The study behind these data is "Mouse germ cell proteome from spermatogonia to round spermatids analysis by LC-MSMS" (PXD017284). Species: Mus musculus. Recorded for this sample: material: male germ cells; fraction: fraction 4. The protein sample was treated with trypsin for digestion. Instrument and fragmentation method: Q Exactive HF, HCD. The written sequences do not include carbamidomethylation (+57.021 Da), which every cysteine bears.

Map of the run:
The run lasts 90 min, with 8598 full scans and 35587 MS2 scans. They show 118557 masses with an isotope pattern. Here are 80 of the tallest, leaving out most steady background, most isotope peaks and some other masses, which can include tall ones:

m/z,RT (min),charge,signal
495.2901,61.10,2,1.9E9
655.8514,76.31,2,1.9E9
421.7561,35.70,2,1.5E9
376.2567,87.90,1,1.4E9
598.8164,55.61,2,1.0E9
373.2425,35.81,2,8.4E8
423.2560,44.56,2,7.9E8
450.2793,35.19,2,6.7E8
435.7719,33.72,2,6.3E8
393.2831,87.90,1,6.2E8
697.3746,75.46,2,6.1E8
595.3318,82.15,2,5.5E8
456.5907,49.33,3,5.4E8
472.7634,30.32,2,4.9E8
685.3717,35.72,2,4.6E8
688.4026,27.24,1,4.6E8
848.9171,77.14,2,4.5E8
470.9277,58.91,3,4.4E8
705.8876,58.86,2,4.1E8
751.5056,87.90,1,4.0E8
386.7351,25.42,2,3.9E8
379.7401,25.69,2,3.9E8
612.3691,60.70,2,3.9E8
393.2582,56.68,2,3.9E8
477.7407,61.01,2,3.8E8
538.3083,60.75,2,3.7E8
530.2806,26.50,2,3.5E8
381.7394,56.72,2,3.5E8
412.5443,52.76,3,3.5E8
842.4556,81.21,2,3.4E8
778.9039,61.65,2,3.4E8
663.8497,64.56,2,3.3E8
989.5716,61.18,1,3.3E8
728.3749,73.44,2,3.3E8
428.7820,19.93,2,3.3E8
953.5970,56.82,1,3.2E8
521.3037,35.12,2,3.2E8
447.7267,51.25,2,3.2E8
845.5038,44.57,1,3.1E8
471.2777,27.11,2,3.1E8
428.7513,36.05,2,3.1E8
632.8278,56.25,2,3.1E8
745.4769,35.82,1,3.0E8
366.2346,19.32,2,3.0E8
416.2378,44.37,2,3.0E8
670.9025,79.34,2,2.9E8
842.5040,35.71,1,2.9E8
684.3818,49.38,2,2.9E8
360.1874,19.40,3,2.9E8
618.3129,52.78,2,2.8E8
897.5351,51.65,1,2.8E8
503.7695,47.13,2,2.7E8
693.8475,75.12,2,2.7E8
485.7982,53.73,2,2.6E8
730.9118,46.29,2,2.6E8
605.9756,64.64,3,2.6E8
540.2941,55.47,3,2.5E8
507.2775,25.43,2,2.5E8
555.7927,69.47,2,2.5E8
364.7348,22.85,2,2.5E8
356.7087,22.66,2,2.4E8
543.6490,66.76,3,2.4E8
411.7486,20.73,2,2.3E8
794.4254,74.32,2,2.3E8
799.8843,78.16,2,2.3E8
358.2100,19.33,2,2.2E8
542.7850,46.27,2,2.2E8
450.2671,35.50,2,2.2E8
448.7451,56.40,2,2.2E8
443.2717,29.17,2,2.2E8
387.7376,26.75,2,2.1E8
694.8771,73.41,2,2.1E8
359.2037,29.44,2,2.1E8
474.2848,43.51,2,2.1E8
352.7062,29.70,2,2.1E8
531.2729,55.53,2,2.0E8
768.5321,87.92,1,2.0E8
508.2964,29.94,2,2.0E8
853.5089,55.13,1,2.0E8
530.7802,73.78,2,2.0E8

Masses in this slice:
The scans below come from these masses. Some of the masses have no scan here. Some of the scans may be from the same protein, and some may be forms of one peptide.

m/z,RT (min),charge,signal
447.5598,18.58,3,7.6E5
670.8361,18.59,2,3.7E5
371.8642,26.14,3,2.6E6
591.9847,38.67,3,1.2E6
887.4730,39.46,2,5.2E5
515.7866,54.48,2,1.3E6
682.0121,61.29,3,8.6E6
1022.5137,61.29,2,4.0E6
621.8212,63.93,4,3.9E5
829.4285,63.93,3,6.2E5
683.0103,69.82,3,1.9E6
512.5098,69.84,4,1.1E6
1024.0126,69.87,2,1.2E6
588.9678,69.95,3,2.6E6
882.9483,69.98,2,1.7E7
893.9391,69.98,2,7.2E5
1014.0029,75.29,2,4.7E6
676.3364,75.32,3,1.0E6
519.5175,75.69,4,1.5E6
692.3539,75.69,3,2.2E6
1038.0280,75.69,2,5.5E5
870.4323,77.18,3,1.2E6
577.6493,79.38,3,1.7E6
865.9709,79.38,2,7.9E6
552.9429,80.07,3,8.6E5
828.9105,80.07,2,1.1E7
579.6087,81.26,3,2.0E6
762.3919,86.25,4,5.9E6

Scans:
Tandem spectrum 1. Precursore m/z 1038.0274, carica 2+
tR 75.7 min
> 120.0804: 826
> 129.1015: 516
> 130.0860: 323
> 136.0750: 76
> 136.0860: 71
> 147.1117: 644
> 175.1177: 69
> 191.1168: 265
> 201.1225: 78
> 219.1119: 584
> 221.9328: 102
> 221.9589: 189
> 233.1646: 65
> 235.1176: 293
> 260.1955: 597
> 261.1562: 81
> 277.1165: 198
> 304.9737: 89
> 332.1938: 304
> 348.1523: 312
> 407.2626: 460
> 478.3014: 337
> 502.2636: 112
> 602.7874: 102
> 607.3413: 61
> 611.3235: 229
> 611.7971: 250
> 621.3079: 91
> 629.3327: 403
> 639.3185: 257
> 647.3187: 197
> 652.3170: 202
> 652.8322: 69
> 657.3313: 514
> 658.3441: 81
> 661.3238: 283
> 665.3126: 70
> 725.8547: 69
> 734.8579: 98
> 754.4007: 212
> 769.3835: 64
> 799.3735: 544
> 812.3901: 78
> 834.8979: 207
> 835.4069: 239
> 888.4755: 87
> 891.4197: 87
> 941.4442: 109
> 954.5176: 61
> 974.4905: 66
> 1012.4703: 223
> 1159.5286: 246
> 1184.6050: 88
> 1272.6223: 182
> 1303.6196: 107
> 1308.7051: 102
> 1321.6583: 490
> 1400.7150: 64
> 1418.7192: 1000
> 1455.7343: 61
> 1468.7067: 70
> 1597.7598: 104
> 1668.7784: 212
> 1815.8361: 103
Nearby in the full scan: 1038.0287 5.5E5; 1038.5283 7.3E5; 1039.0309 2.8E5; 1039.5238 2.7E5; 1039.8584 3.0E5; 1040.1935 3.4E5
Peak labels: 120.0804 F immonium; 129.1015 y1-H2O+; 130.0860 y1-NH3+; 147.1117 y1+; 191.1168 a2+; 201.1225 int(LS); 219.1119 b2+; 233.1646 int(FL-CO); 235.1176 int(HP); 260.1955 y2+; 261.1562 int(FL); 277.1165 int(FE); 332.1938 b3+; 348.1523 int(FEA); 407.2626 y3+; 478.3014 y4+; 502.2636 b5-H2O+; 602.7874 b11-H2O++; 607.3413 y5+; 611.7971 b11++; 629.3327 a6+; 639.3185 b6-H2O+; 652.3170 b12-H2O++; 652.8322 y11-NH3++; 657.3313 b6+; 661.3238 b12++; 725.8547 b13-H2O++; 734.8579 b13++; 754.4007 y6+; 769.3835 y13-H2O++; 799.3735 b14++; 834.8979 b15++; 835.4069 b15++ isotope; 954.5176 y8+; 974.4905 b9-H2O+; 1184.6050 y10+; 1303.6196 b12-H2O+; 1321.6583 b12+; 1400.7150 y12-H2O+; 1418.7192 y12+; 1468.7067 b13+; 1597.7598 b14+; 1668.7784 b15+; 1815.8361 b16+
Best match: AFLSTHPHTETVFEAFLK
Reliability: secure

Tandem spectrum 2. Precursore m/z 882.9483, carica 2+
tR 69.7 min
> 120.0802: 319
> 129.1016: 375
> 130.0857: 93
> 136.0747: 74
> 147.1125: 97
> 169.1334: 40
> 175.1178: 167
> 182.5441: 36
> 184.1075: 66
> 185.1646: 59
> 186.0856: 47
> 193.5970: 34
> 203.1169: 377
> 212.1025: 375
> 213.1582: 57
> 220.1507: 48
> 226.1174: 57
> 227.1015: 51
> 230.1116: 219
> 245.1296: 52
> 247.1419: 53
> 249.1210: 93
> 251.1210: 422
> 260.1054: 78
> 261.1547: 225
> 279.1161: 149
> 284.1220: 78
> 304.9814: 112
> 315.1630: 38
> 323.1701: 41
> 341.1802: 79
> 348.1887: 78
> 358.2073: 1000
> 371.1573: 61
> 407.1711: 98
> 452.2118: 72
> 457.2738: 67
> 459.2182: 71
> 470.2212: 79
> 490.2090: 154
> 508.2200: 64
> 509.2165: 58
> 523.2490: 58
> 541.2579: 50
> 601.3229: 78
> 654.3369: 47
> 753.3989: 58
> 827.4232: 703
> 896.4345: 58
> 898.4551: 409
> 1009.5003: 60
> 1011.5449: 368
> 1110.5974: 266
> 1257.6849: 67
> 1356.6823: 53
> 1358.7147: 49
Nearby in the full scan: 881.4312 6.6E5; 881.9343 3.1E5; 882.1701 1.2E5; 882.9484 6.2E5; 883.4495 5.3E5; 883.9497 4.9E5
Peak labels: 120.0802 F immonium; 129.1016 y1-H2O+; 130.0857 y1-NH3+; 147.1125 y1+; 184.1075 int(PN-CO); 185.1646 int(VL-CO); 212.1025 int(PN); 213.1582 int(VL); 227.1015 int(PE); 230.1116 int(QT); 247.1419 int(FV); 249.1210 int(TF); 251.1210 a2+; 260.1054 int(MQ); 261.1547 y2+; 279.1161 b2+; 284.1220 int(PEG); 341.1802 y3-NH3+; 348.1887 int(TFV); 358.2073 y3+; 371.1573 int(PEGS); 407.1711 b3+; 457.2738 y4+; 470.2212 int(PEGSV); 490.2090 b4-H2O+; 508.2200 b4+; 601.3229 y6+; 827.4232 y8+; 898.4551 y9+; 1011.5449 y10+; 1110.5974 y11+; 1257.6849 y12+; 1358.7147 y13+
Best match: FMQTFVLAPEGSVPNK
Reliability: secure

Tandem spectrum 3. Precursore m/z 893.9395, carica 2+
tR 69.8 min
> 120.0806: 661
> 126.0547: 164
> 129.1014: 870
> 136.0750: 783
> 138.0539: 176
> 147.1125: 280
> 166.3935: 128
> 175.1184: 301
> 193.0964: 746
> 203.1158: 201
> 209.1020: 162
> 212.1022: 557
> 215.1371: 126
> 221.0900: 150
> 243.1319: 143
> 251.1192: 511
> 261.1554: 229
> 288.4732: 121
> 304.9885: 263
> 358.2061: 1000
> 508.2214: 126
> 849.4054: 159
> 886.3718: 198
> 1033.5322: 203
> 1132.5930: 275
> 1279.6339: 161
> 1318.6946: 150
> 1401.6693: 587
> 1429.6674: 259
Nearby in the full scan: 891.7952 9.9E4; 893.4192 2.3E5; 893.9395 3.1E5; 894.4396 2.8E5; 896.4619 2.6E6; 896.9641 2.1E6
Peak labels: 120.0806 F immonium; 129.1014 y1-H2O+; 147.1125 y1+; 251.1192 a2+; 261.1554 y2+; 358.2061 y3+; 508.2214 b4+; 849.4054 y8+; 1033.5322 y10+; 1132.5930 y11+; 1429.6674 b13+
Best match: FMQTFVLAPEGSVPNK with a sodium ion in place of a proton (+21.982 Da); the site is not settled
Reliability: uncertain

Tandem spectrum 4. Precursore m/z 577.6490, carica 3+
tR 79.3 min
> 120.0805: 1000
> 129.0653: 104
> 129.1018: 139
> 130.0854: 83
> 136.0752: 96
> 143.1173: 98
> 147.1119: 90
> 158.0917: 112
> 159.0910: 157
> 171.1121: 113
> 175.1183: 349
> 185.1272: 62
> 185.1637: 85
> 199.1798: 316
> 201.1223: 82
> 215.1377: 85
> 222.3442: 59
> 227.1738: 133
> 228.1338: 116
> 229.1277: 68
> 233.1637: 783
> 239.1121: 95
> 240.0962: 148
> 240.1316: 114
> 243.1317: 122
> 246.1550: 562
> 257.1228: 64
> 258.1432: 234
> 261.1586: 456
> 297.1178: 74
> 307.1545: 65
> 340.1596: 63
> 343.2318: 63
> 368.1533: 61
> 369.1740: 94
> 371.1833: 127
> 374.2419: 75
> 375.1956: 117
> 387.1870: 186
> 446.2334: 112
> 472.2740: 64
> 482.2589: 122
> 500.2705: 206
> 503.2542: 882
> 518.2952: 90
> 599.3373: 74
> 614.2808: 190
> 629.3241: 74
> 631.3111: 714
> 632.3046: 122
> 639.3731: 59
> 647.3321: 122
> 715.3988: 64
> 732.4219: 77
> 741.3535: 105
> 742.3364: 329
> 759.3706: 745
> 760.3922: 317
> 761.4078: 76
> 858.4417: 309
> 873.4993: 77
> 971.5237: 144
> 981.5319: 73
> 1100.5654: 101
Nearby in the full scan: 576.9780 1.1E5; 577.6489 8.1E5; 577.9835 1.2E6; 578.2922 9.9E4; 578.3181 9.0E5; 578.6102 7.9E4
Peak labels: 120.0805 F immonium; 129.0653 int(GA); 143.1173 int(GL-CO); 158.0917 y1-NH3+; 171.1121 int(GL); 175.1183 y1+; 201.1223 int(LS); 215.1377 int(LE-CO); 228.1338 int(VQ); 229.1277 y2-NH3+; 233.1637 a2+; 240.1316 int(LSG-H2O); 243.1317 int(LE); 246.1550 y2+; 257.1228 int(QQ); 258.1432 int(LSG); 261.1586 b2+; 307.1545 y6-H2O++; 371.1833 y7-H2O++; 374.2419 b3+; 375.1956 y3+; 387.1870 int(SGLE); 446.2334 y4+; 503.2542 y5+; 518.2952 b5+; 614.2808 y6-NH3+; 631.3111 y6+; 741.3535 y7-H2O+; 759.3706 y7+; 858.4417 y8+; 873.4993 b8+; 971.5237 y9+; 1100.5654 y10+
Best match: LFLSGLELVQQGAEAR
Reliability: secure

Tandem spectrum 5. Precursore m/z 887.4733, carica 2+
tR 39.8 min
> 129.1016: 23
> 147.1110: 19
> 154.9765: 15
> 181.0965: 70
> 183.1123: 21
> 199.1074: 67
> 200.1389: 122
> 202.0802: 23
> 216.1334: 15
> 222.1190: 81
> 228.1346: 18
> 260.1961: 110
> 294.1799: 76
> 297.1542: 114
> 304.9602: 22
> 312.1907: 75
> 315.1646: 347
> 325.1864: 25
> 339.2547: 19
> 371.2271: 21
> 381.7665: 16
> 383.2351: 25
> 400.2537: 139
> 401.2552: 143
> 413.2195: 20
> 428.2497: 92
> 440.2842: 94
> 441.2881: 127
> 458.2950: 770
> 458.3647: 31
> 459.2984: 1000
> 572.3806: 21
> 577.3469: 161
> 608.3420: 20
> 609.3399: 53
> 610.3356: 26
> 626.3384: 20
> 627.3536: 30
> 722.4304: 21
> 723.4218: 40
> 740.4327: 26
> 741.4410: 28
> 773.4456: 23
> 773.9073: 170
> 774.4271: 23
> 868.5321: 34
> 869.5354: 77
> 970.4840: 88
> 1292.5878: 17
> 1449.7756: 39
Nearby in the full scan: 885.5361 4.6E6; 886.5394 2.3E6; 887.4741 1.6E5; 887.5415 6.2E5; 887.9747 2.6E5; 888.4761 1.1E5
Peak labels: 129.1016 y1-H2O+; 147.1110 y1+; 200.1389 a2+; 228.1346 b2+; 325.1864 b3+; 383.2351 y3+; 577.3469 y5+; 773.9073 y16++; 1449.7756 y15+
Best match: NLPPSGTVSSSGIPPHVK
Reliability: probable

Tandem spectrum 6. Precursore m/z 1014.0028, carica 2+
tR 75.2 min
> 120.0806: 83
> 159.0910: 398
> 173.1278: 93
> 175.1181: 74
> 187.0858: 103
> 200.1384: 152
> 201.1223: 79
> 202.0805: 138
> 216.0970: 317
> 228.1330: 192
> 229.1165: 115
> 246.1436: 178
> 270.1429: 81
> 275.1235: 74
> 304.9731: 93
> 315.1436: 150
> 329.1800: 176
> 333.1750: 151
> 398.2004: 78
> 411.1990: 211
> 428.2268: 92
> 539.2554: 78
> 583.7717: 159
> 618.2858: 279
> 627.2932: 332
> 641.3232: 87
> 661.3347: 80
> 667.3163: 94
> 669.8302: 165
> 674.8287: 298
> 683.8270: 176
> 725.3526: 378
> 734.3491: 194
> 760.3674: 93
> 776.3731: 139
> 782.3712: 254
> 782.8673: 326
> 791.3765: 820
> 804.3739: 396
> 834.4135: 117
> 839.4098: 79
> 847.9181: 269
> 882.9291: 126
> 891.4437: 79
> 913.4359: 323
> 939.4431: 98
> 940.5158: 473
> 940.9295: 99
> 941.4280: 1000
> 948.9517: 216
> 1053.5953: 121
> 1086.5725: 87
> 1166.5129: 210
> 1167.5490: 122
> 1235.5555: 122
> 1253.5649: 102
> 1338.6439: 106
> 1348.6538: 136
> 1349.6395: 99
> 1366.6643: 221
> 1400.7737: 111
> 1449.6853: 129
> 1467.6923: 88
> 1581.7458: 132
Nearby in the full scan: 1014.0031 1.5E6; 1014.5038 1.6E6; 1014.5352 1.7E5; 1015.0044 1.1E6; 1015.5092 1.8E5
Peak labels: 159.0910 W immonium; 173.1278 int(SI-CO); 201.1223 int(SI); 202.0805 int(SN); 216.0970 int(QS); 228.1330 y2-H2O+; 229.1165 y2-NH3+; 246.1436 y2+; 275.1235 int(HH); 315.1436 int(WQ); 329.1800 int(QSI); 333.1750 y3+; 411.1990 b3+; 428.2268 int(LWQ); 539.2554 b4+; 583.7717 b9++; 618.2858 b10-H2O++; 627.2932 b10++; 641.3232 int(PQSITN); 661.3347 y6+; 667.3163 b5+; 674.8287 b11-H2O++; 683.8270 b11++; 725.3526 b12-H2O++; 734.3491 b12++; 782.3712 b13-H2O++; 782.8673 b13-NH3++; 791.3765 b13++; 804.3739 b6+; 839.4098 b14-NH3++; 847.9181 b14++; 882.9291 b15-NH3++; 891.4437 b15++; 913.4359 a7+; 939.4431 b16-H2O++; 941.4280 b7+; 1086.5725 y10+; 1235.5555 b10-H2O+; 1253.5649 b10+; 1348.6538 b11-H2O+; 1349.6395 b11-NH3+; 1366.6643 b11+; 1449.6853 b12-H2O+; 1467.6923 b12+; 1581.7458 b13+
Best match: (pyro)-QLWQQHHPQSITNLSNL
Reliability: secure

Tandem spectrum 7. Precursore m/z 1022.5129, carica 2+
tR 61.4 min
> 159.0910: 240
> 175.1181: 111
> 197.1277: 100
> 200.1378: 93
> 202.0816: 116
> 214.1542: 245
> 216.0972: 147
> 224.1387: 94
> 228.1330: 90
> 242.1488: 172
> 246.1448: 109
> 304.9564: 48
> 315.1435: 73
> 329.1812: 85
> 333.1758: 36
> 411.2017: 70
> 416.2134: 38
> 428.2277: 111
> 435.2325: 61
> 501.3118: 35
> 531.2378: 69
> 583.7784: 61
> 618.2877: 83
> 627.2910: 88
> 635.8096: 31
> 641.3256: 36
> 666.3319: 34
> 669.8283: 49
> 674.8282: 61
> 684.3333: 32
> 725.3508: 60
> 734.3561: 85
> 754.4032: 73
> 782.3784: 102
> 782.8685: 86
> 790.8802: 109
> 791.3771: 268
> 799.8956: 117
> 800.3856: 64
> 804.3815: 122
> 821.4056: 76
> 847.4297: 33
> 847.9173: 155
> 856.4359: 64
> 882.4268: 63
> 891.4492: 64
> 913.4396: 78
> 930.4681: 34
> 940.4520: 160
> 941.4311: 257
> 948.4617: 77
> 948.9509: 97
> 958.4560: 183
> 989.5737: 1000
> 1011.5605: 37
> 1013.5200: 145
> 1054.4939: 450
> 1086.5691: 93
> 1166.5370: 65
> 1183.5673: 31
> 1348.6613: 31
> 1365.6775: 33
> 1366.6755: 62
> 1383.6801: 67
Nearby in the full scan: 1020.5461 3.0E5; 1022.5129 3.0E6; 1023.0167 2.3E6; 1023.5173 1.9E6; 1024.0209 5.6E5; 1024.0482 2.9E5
Compared with scan 6, this peptide measures about 17.02 Da heavier. Shared peaks include that scan's y2+, y3+ and y10+. Moved by the same mass, divided by the ion's charge: that scan's b3+ to 428.2277, b5+ to 684.3333, b6+ to 821.4056, b7+ to 958.4560, b10++ to 635.8096.
Peak labels: 159.0910 W immonium; 202.0816 int(SN); 214.1542 a2+; 216.0972 int(QS); 224.1387 b2-H2O+; 228.1330 y2-H2O+; 242.1488 b2+; 246.1448 y2+; 315.1435 int(WQ); 329.1812 int(QSI); 333.1758 y3+; 411.2017 b3-NH3+; 416.2134 int(SITN); 428.2277 b3+; 531.2378 int(QQHH); 583.7784 b9-NH3++; 627.2910 b10-NH3++; 635.8096 b10++; 641.3256 int(PQSITN); 666.3319 b5-H2O+; 684.3333 b5+; 734.3561 b12-NH3++; 790.8802 b13-H2O++; 791.3771 b13-NH3++; 799.8956 b13++; 800.3856 y14-NH3++; 804.3815 b6-NH3+; 821.4056 b6+; 847.4297 b14-H2O++; 847.9173 b14-NH3++; 856.4359 b14++; 891.4492 b15-NH3++; 930.4681 a7+; 940.4520 b7-H2O+; 941.4311 b7-NH3+; 948.4617 b16-NH3++; 958.4560 b7+; 1013.5200 parent-H2O++; 1086.5691 y10+; 1166.5370 b9-NH3+; 1183.5673 b9+; 1365.6775 b11-H2O+; 1366.6755 b11-NH3+; 1383.6801 b11+
Best match: QLWQQHHPQSITNLSNL
Reliability: secure

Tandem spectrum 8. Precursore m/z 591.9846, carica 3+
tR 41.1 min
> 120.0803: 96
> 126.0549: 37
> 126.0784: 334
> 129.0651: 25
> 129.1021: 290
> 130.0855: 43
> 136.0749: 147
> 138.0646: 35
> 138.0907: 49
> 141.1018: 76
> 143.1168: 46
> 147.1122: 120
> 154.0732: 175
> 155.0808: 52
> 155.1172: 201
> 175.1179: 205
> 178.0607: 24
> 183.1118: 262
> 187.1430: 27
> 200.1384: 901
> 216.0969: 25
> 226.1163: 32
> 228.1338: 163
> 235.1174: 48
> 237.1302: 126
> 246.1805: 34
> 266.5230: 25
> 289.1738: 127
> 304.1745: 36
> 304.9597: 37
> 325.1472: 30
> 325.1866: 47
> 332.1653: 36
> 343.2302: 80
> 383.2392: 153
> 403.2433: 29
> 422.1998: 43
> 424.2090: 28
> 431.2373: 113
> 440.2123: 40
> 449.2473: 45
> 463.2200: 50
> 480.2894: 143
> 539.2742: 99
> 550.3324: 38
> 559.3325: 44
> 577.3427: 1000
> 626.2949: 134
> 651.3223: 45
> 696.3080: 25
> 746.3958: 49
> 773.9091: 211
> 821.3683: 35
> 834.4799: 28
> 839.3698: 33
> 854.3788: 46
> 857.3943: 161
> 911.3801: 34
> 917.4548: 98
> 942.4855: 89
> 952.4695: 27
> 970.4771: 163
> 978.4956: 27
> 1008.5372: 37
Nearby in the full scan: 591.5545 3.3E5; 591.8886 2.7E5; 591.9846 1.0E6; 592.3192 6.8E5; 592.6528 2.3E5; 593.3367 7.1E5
Same neutral mass as scan 5, in a different charge state. The peaks in common include that scan's b2+, b3+, y1+, y3+, y5+ and y16++.
Peak labels: 129.1021 y1-H2O+; 130.0855 y1-NH3+; 147.1122 y1+; 200.1384 a2+; 228.1338 b2+; 235.1174 int(PH); 246.1805 y2+; 289.1738 y5++; 325.1866 b3+; 383.2392 y3+; 431.2373 int(PPHV); 440.2123 int(PPSGT); 480.2894 y4+; 577.3427 y5+; 773.9091 y16++; 834.4799 y8+; 1008.5372 y10+
Best match: NLPPSGTVSSSGIPPHVK
Reliability: secure

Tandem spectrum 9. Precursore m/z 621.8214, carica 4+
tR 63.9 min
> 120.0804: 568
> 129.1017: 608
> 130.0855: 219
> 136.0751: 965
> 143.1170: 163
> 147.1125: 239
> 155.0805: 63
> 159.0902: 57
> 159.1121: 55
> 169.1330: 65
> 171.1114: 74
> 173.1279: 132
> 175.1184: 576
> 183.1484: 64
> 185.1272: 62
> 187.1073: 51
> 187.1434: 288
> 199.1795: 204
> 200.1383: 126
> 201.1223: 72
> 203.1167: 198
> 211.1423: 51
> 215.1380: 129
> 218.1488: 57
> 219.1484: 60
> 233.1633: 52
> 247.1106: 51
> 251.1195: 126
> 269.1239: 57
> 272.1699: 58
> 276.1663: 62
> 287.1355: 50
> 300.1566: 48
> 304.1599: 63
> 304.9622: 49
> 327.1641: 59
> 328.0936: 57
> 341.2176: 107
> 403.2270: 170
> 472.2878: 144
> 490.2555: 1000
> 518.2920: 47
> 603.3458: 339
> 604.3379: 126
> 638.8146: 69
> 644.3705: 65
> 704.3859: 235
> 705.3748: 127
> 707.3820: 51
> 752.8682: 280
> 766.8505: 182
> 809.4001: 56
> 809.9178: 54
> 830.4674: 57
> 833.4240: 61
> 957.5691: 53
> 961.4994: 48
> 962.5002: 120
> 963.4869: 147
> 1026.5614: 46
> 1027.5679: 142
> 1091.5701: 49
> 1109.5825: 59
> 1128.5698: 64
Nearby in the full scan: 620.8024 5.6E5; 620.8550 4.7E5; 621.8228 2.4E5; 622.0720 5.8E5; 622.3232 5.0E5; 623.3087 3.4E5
Peak labels: 120.0804 F immonium; 136.0751 Y immonium; 155.0805 int(PG); 159.1121 int(SV-CO); 173.1279 int(IS-CO); 175.1184 y1+; 187.1073 int(SV); 187.1434 int(LT-CO); 201.1223 int(IS); 215.1380 int(LT); 276.1663 b2+; 287.1355 y2-NH3+; 304.1599 y2+; 403.2270 y3+; 472.2878 b4-H2O+; 490.2555 y4+; 603.3458 y5+; 638.8146 b12++; 644.3705 b6+; 704.3859 y6+; 752.8682 b14++; 809.4001 b15++; 1091.5701 y9-H2O+; 1109.5825 y9+
Best match: KFLTPGYSTSGHVELYTISVER
Reliability: secure

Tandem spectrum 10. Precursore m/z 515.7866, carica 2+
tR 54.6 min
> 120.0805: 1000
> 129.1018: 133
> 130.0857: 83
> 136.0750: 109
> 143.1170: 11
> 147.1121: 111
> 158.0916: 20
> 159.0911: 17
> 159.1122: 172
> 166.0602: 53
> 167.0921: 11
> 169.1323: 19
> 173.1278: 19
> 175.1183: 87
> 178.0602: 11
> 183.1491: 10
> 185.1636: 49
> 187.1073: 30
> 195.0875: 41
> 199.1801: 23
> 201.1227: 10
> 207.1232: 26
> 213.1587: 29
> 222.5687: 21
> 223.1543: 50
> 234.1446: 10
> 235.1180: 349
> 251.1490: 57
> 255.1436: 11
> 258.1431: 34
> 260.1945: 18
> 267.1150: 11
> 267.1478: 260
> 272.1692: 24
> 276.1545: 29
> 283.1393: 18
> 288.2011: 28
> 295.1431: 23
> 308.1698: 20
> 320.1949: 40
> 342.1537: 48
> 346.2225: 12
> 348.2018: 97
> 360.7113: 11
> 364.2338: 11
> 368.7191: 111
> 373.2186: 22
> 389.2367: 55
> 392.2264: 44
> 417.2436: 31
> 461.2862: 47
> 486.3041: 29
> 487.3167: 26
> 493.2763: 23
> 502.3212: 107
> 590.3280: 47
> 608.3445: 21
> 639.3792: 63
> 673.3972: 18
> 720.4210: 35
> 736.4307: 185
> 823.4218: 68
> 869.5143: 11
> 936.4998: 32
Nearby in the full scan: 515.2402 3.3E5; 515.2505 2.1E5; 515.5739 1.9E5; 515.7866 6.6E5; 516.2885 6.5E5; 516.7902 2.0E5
Peak labels: 120.0805 F immonium; 129.1018 y1-H2O+; 130.0857 y1-NH3+; 147.1121 y1+; 207.1232 int(PH-CO); 223.1543 int(HI-CO); 235.1180 int(PH); 251.1490 int(HI); 258.1431 y2-H2O+; 267.1478 a2+; 276.1545 y2+; 295.1431 b2+; 320.1949 y5++; 348.2018 int(PHI); 364.2338 int(HIL); 368.7191 y6++; 389.2367 y3+; 461.2862 int(PHIL); 493.2763 int(HILE); 502.3212 y4+; 590.3280 int(PHILE); 639.3792 y5+; 736.4307 y6+
Best match: FFPHILEK
Reliability: secure

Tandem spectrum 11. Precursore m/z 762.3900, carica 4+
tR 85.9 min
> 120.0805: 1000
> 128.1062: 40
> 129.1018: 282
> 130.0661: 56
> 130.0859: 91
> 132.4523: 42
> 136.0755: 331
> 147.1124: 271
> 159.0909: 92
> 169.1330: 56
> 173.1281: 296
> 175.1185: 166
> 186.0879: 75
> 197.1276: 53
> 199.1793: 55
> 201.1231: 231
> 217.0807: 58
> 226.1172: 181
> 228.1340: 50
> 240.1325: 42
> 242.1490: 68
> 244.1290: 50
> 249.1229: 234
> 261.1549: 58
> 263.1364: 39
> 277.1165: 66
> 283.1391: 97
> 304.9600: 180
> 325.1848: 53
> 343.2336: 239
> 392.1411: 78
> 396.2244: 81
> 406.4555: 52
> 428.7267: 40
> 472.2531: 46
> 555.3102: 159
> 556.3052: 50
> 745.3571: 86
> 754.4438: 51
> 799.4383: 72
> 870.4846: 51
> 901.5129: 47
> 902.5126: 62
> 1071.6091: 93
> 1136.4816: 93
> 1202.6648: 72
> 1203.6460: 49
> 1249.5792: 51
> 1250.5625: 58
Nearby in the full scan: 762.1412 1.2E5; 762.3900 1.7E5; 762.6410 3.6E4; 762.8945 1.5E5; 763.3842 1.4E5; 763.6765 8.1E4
Peak labels: 120.0805 F immonium; 129.1018 y1-H2O+; 130.0859 y1-NH3+; 147.1124 y1+; 159.0909 W immonium; 169.1330 int(PV-CO); 173.1281 int(VT-CO); 186.0879 int(QG); 197.1276 int(PV); 201.1231 int(VT); 226.1172 int(PQ); 244.1290 int(KD); 249.1229 a2+; 277.1165 b2+; 283.1391 int(PQG); 343.2336 y3+; 392.1411 b3+; 396.2244 int(PQGI); 555.3102 y5+; 754.4438 y7+; 799.4383 y15++; 901.5129 y8+; 1071.6091 y10+; 1136.4816 b9+; 1202.6648 y11+; 1249.5792 b10+
Best match: FEDIKDWSDLVTPQGIMGIFAKPDPVK
Reliability: probable

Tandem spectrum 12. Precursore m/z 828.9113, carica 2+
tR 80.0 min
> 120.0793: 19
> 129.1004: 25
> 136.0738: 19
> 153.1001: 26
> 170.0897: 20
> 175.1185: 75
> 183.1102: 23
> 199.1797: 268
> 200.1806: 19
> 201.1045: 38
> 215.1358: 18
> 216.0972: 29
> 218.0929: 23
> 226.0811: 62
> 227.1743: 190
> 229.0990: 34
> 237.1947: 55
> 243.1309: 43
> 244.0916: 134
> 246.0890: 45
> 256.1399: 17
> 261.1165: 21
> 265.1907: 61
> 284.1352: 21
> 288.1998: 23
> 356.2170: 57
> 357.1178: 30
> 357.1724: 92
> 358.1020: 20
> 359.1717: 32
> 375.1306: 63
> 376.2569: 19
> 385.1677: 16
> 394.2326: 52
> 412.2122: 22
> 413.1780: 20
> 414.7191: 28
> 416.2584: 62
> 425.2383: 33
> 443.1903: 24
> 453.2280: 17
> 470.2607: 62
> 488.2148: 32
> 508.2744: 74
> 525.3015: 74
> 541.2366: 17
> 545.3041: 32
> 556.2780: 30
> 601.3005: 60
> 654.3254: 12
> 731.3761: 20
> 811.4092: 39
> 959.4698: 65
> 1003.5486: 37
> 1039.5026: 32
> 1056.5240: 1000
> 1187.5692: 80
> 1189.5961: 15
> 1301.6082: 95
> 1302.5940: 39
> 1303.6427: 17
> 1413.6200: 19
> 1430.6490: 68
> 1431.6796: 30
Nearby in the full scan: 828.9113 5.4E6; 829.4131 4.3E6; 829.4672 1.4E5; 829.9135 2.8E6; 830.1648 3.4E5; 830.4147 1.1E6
Peak labels: 175.1185 y1+; 199.1797 a2+; 200.1806 a2+ isotope; 201.1045 int(MP-CO); 215.1358 int(LE-CO); 216.0972 int(EN-CO); 218.0929 int(NM-CO); 226.0811 int(EN-H2O); 227.1743 b2+; 229.0990 int(MP); 243.1309 int(LE); 244.0916 int(EN); 246.0890 int(NM); 288.1998 y2+; 356.2170 b3+; 357.1724 int(LEN); 375.1306 int(ENM); 413.1780 int(PWE); 414.7191 y6++; 416.2584 y3+; 453.2280 b4-NH3+; 470.2607 b4+; 488.2148 int(LENM); 541.2366 int(PWEQ); 545.3041 y4+; 601.3005 b5+; 654.3254 int(PWEQI); 731.3761 y5+; 811.4092 y6-NH3+; 959.4698 y7+; 1039.5026 y8-NH3+; 1056.5240 y8+; 1187.5692 y9+; 1301.6082 y10+; 1413.6200 y11-NH3+; 1430.6490 y11+
Best match: LLENMPMPWEQIR
Reliability: secure

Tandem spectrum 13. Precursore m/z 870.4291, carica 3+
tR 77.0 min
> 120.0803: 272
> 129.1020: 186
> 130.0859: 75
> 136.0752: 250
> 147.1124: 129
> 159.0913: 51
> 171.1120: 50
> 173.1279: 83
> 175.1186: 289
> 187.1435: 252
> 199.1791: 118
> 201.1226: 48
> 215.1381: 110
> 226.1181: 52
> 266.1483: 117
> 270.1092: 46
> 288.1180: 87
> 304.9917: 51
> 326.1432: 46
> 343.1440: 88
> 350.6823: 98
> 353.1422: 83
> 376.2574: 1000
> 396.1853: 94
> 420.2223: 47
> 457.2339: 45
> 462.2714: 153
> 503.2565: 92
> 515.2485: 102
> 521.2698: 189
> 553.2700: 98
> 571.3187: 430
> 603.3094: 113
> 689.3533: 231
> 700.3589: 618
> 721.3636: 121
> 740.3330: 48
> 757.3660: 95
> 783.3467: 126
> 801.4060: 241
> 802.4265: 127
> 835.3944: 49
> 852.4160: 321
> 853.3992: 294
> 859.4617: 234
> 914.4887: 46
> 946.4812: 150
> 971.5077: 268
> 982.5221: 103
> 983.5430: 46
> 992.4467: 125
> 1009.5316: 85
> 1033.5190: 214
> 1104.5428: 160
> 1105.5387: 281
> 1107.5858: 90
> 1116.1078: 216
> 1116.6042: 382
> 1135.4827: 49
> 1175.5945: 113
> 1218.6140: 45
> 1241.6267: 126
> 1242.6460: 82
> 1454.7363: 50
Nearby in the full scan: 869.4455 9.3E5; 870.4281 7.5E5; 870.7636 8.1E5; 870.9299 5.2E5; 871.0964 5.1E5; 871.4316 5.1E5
Peak labels: 120.0803 F immonium; 175.1186 y1+; 270.1092 int(SEA-H2O); 288.1180 int(SEA); 553.2700 b10++; 689.3533 y6+; 802.4265 y7+; 859.4617 y8+; 946.4812 y9+; 992.4467 b9+; 1033.5190 y10+; 1104.5428 y11+; 1105.5387 b10+; 1175.5945 y12+; 1218.6140 b11+
Best match: FMDGDKNIAIISEAASSGISLQADR
Reliability: probable

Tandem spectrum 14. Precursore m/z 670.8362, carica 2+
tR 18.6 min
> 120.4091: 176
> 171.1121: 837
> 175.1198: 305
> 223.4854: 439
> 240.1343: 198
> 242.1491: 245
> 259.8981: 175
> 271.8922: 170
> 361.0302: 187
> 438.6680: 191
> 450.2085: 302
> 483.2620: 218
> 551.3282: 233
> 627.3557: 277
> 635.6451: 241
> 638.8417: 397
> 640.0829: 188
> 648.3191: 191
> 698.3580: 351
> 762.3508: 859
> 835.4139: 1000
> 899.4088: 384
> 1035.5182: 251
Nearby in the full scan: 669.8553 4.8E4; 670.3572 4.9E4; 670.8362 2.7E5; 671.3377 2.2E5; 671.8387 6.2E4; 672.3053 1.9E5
Peak labels: 171.1121 b2+; 175.1198 y1+; 242.1491 b3+; 450.2085 y4+; 483.2620 y5-CH4SO+; 638.8417 parent-CH4SO++; 648.3191 y6+; 698.3580 y7-CH4SO+; 762.3508 y7+; 835.4139 y8-CH4SO+; 899.4088 y8+
Best match: VAASLHNTPM(ox)GAR
Reliability: secure

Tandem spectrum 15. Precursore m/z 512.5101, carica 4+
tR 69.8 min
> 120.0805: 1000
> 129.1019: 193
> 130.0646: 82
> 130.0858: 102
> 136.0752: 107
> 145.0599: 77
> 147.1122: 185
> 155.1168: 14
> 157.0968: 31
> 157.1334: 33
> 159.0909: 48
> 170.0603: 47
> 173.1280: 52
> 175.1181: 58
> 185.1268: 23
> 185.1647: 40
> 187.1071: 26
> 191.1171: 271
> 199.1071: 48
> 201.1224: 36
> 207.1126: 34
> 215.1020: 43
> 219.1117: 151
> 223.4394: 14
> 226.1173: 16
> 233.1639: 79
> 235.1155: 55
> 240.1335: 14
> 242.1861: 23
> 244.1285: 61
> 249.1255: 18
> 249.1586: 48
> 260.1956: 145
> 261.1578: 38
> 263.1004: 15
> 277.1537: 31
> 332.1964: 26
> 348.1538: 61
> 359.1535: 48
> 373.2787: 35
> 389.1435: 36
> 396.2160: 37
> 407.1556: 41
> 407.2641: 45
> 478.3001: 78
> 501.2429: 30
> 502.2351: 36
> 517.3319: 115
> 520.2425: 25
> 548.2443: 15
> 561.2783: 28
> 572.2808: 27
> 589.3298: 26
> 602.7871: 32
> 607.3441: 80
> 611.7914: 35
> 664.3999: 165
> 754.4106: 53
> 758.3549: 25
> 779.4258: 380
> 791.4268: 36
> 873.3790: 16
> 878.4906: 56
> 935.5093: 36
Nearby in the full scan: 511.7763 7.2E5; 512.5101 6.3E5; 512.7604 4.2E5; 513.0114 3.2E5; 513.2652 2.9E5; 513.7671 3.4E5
Peak labels: 120.0805 F immonium; 129.1019 y1-H2O+; 130.0858 y1-NH3+; 147.1122 y1+; 173.1280 int(LS-CO); 191.1171 a2+; 201.1224 int(LS); 219.1117 b2+; 233.1639 int(FL-CO); 242.1861 y2-H2O+; 260.1956 y2+; 261.1578 int(FL); 332.1964 b3+; 348.1538 int(AFE); 407.2641 y3+; 478.3001 y4+; 589.3298 y5-H2O+; 602.7871 b11-H2O++; 607.3441 y5+; 611.7914 b11++; 754.4106 y6+
Best match: AFLSTHPHTETAFEAFLK
Reliability: secure
Probably mixed in: SGVDFGSLLK [z=2] - 145.0599 b2+; 244.1285 b3+; 359.1535 b4+; 373.2787 y3+; 517.3319 y5+; 664.3999 y6+; 779.4258 y7+; 878.4906 y8+

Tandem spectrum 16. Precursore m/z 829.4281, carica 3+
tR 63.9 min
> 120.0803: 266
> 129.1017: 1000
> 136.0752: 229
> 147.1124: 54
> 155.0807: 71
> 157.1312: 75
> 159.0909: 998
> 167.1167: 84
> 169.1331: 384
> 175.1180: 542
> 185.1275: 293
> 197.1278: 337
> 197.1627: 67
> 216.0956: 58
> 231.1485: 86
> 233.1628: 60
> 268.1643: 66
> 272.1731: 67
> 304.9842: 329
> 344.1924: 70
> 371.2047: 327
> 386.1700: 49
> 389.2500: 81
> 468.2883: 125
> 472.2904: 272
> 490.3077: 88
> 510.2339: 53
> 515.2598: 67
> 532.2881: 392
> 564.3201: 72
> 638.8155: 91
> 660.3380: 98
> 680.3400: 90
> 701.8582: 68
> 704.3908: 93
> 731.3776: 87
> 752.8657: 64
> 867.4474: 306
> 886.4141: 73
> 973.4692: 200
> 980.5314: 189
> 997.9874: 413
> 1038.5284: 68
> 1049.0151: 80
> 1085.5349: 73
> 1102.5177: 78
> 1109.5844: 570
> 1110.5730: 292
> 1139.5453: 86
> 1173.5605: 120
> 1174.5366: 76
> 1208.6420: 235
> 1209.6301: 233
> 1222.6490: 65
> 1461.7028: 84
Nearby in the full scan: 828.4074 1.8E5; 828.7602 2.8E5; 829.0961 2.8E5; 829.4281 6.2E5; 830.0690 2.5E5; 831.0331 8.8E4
Peak labels: 120.0803 F immonium; 136.0752 Y immonium; 175.1180 y1+; 344.1924 y6-NH3++; 389.2500 b3+; 472.2904 b4-H2O+; 490.3077 b4+; 638.8155 b12++; 701.8582 y12++; 704.3908 y6+; 752.8657 b14++; 867.4474 y7+; 980.5314 y8+; 997.9874 y18++; 1109.5844 y9+; 1139.5453 b11+; 1208.6420 y10+
Best match: KFLTPGYSTSGHVELYTISVER at M+2
Reliability: probable

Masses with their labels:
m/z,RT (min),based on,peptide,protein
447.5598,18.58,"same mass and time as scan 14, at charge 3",VAASLHNTPM(ox)GAR,Abt1
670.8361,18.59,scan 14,VAASLHNTPM(ox)GAR,Abt1
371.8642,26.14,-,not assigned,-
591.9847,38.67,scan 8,NLPPSGTVSSSGIPPHVK,G3bp2
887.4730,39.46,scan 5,NLPPSGTVSSSGIPPHVK,G3bp2
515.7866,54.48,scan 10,FFPHILEK,Gins4
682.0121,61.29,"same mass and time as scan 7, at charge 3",QLWQQHHPQSITNLSNL,Sbno1
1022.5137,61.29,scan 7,QLWQQHHPQSITNLSNL,Sbno1
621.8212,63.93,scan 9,KFLTPGYSTSGHVELYTISVER,Sbno1
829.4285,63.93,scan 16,KFLTPGYSTSGHVELYTISVER at M+2,Sbno1
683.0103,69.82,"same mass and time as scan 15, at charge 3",AFLSTHPHTETAFEAFLK,Tp53rkb
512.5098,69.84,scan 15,AFLSTHPHTETAFEAFLK,Tp53rkb
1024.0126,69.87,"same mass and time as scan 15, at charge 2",AFLSTHPHTETAFEAFLK,Tp53rkb
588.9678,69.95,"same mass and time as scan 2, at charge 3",FMQTFVLAPEGSVPNK,G3bp2
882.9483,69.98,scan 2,FMQTFVLAPEGSVPNK,G3bp2
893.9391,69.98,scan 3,FMQTFVLAPEGSVPNK with a sodium ion in place of a proton (+21.982 Da) (unlocalised) (only a guess),"G3bp2, if the peptide is right"
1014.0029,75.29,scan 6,(pyro)-QLWQQHHPQSITNLSNL,Sbno1
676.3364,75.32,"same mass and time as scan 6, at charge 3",(pyro)-QLWQQHHPQSITNLSNL,Sbno1
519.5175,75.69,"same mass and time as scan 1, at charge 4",AFLSTHPHTETVFEAFLK,a variant or close relative of Tp53rkb
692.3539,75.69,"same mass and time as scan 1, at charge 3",AFLSTHPHTETVFEAFLK,a variant or close relative of Tp53rkb
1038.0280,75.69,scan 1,AFLSTHPHTETVFEAFLK,a variant or close relative of Tp53rkb
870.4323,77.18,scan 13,FMDGDKNIAIISEAASSGISLQADR,Sbno1
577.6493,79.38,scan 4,LFLSGLELVQQGAEAR,Tp53rkb
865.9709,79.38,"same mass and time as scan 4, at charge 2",LFLSGLELVQQGAEAR,Tp53rkb
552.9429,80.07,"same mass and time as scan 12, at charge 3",LLENMPMPWEQIR,Prpf8
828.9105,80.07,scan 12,LLENMPMPWEQIR,Prpf8
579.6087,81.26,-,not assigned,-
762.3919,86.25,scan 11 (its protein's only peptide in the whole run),FEDIKDWSDLVTPQGIMGIFAKPDPVK,Mrm3 (rests on one peptide)

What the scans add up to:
- Scans 1, 4 and 15: 3 peptides of EKC/KEOPS complex subunit Tp53rkb (Tp53rkb, Q99PW4) or of its close relatives.
- Scans 2, 5 and 8: 2 peptides of Ras GTPase-activating protein-binding protein 2 (G3bp2, P97379). These scans cover residues 108-123 and 253-270 of its 482 residues. Scan 3 may belong here too.
- Scans 6, 7, 9, 13 and 16: 3 peptides of Protein strawberry notch homolog 1 (Sbno1, Q689Z5). These scans cover residues 925-949, 1160-1181 and 1374-1390 of its 1390 residues.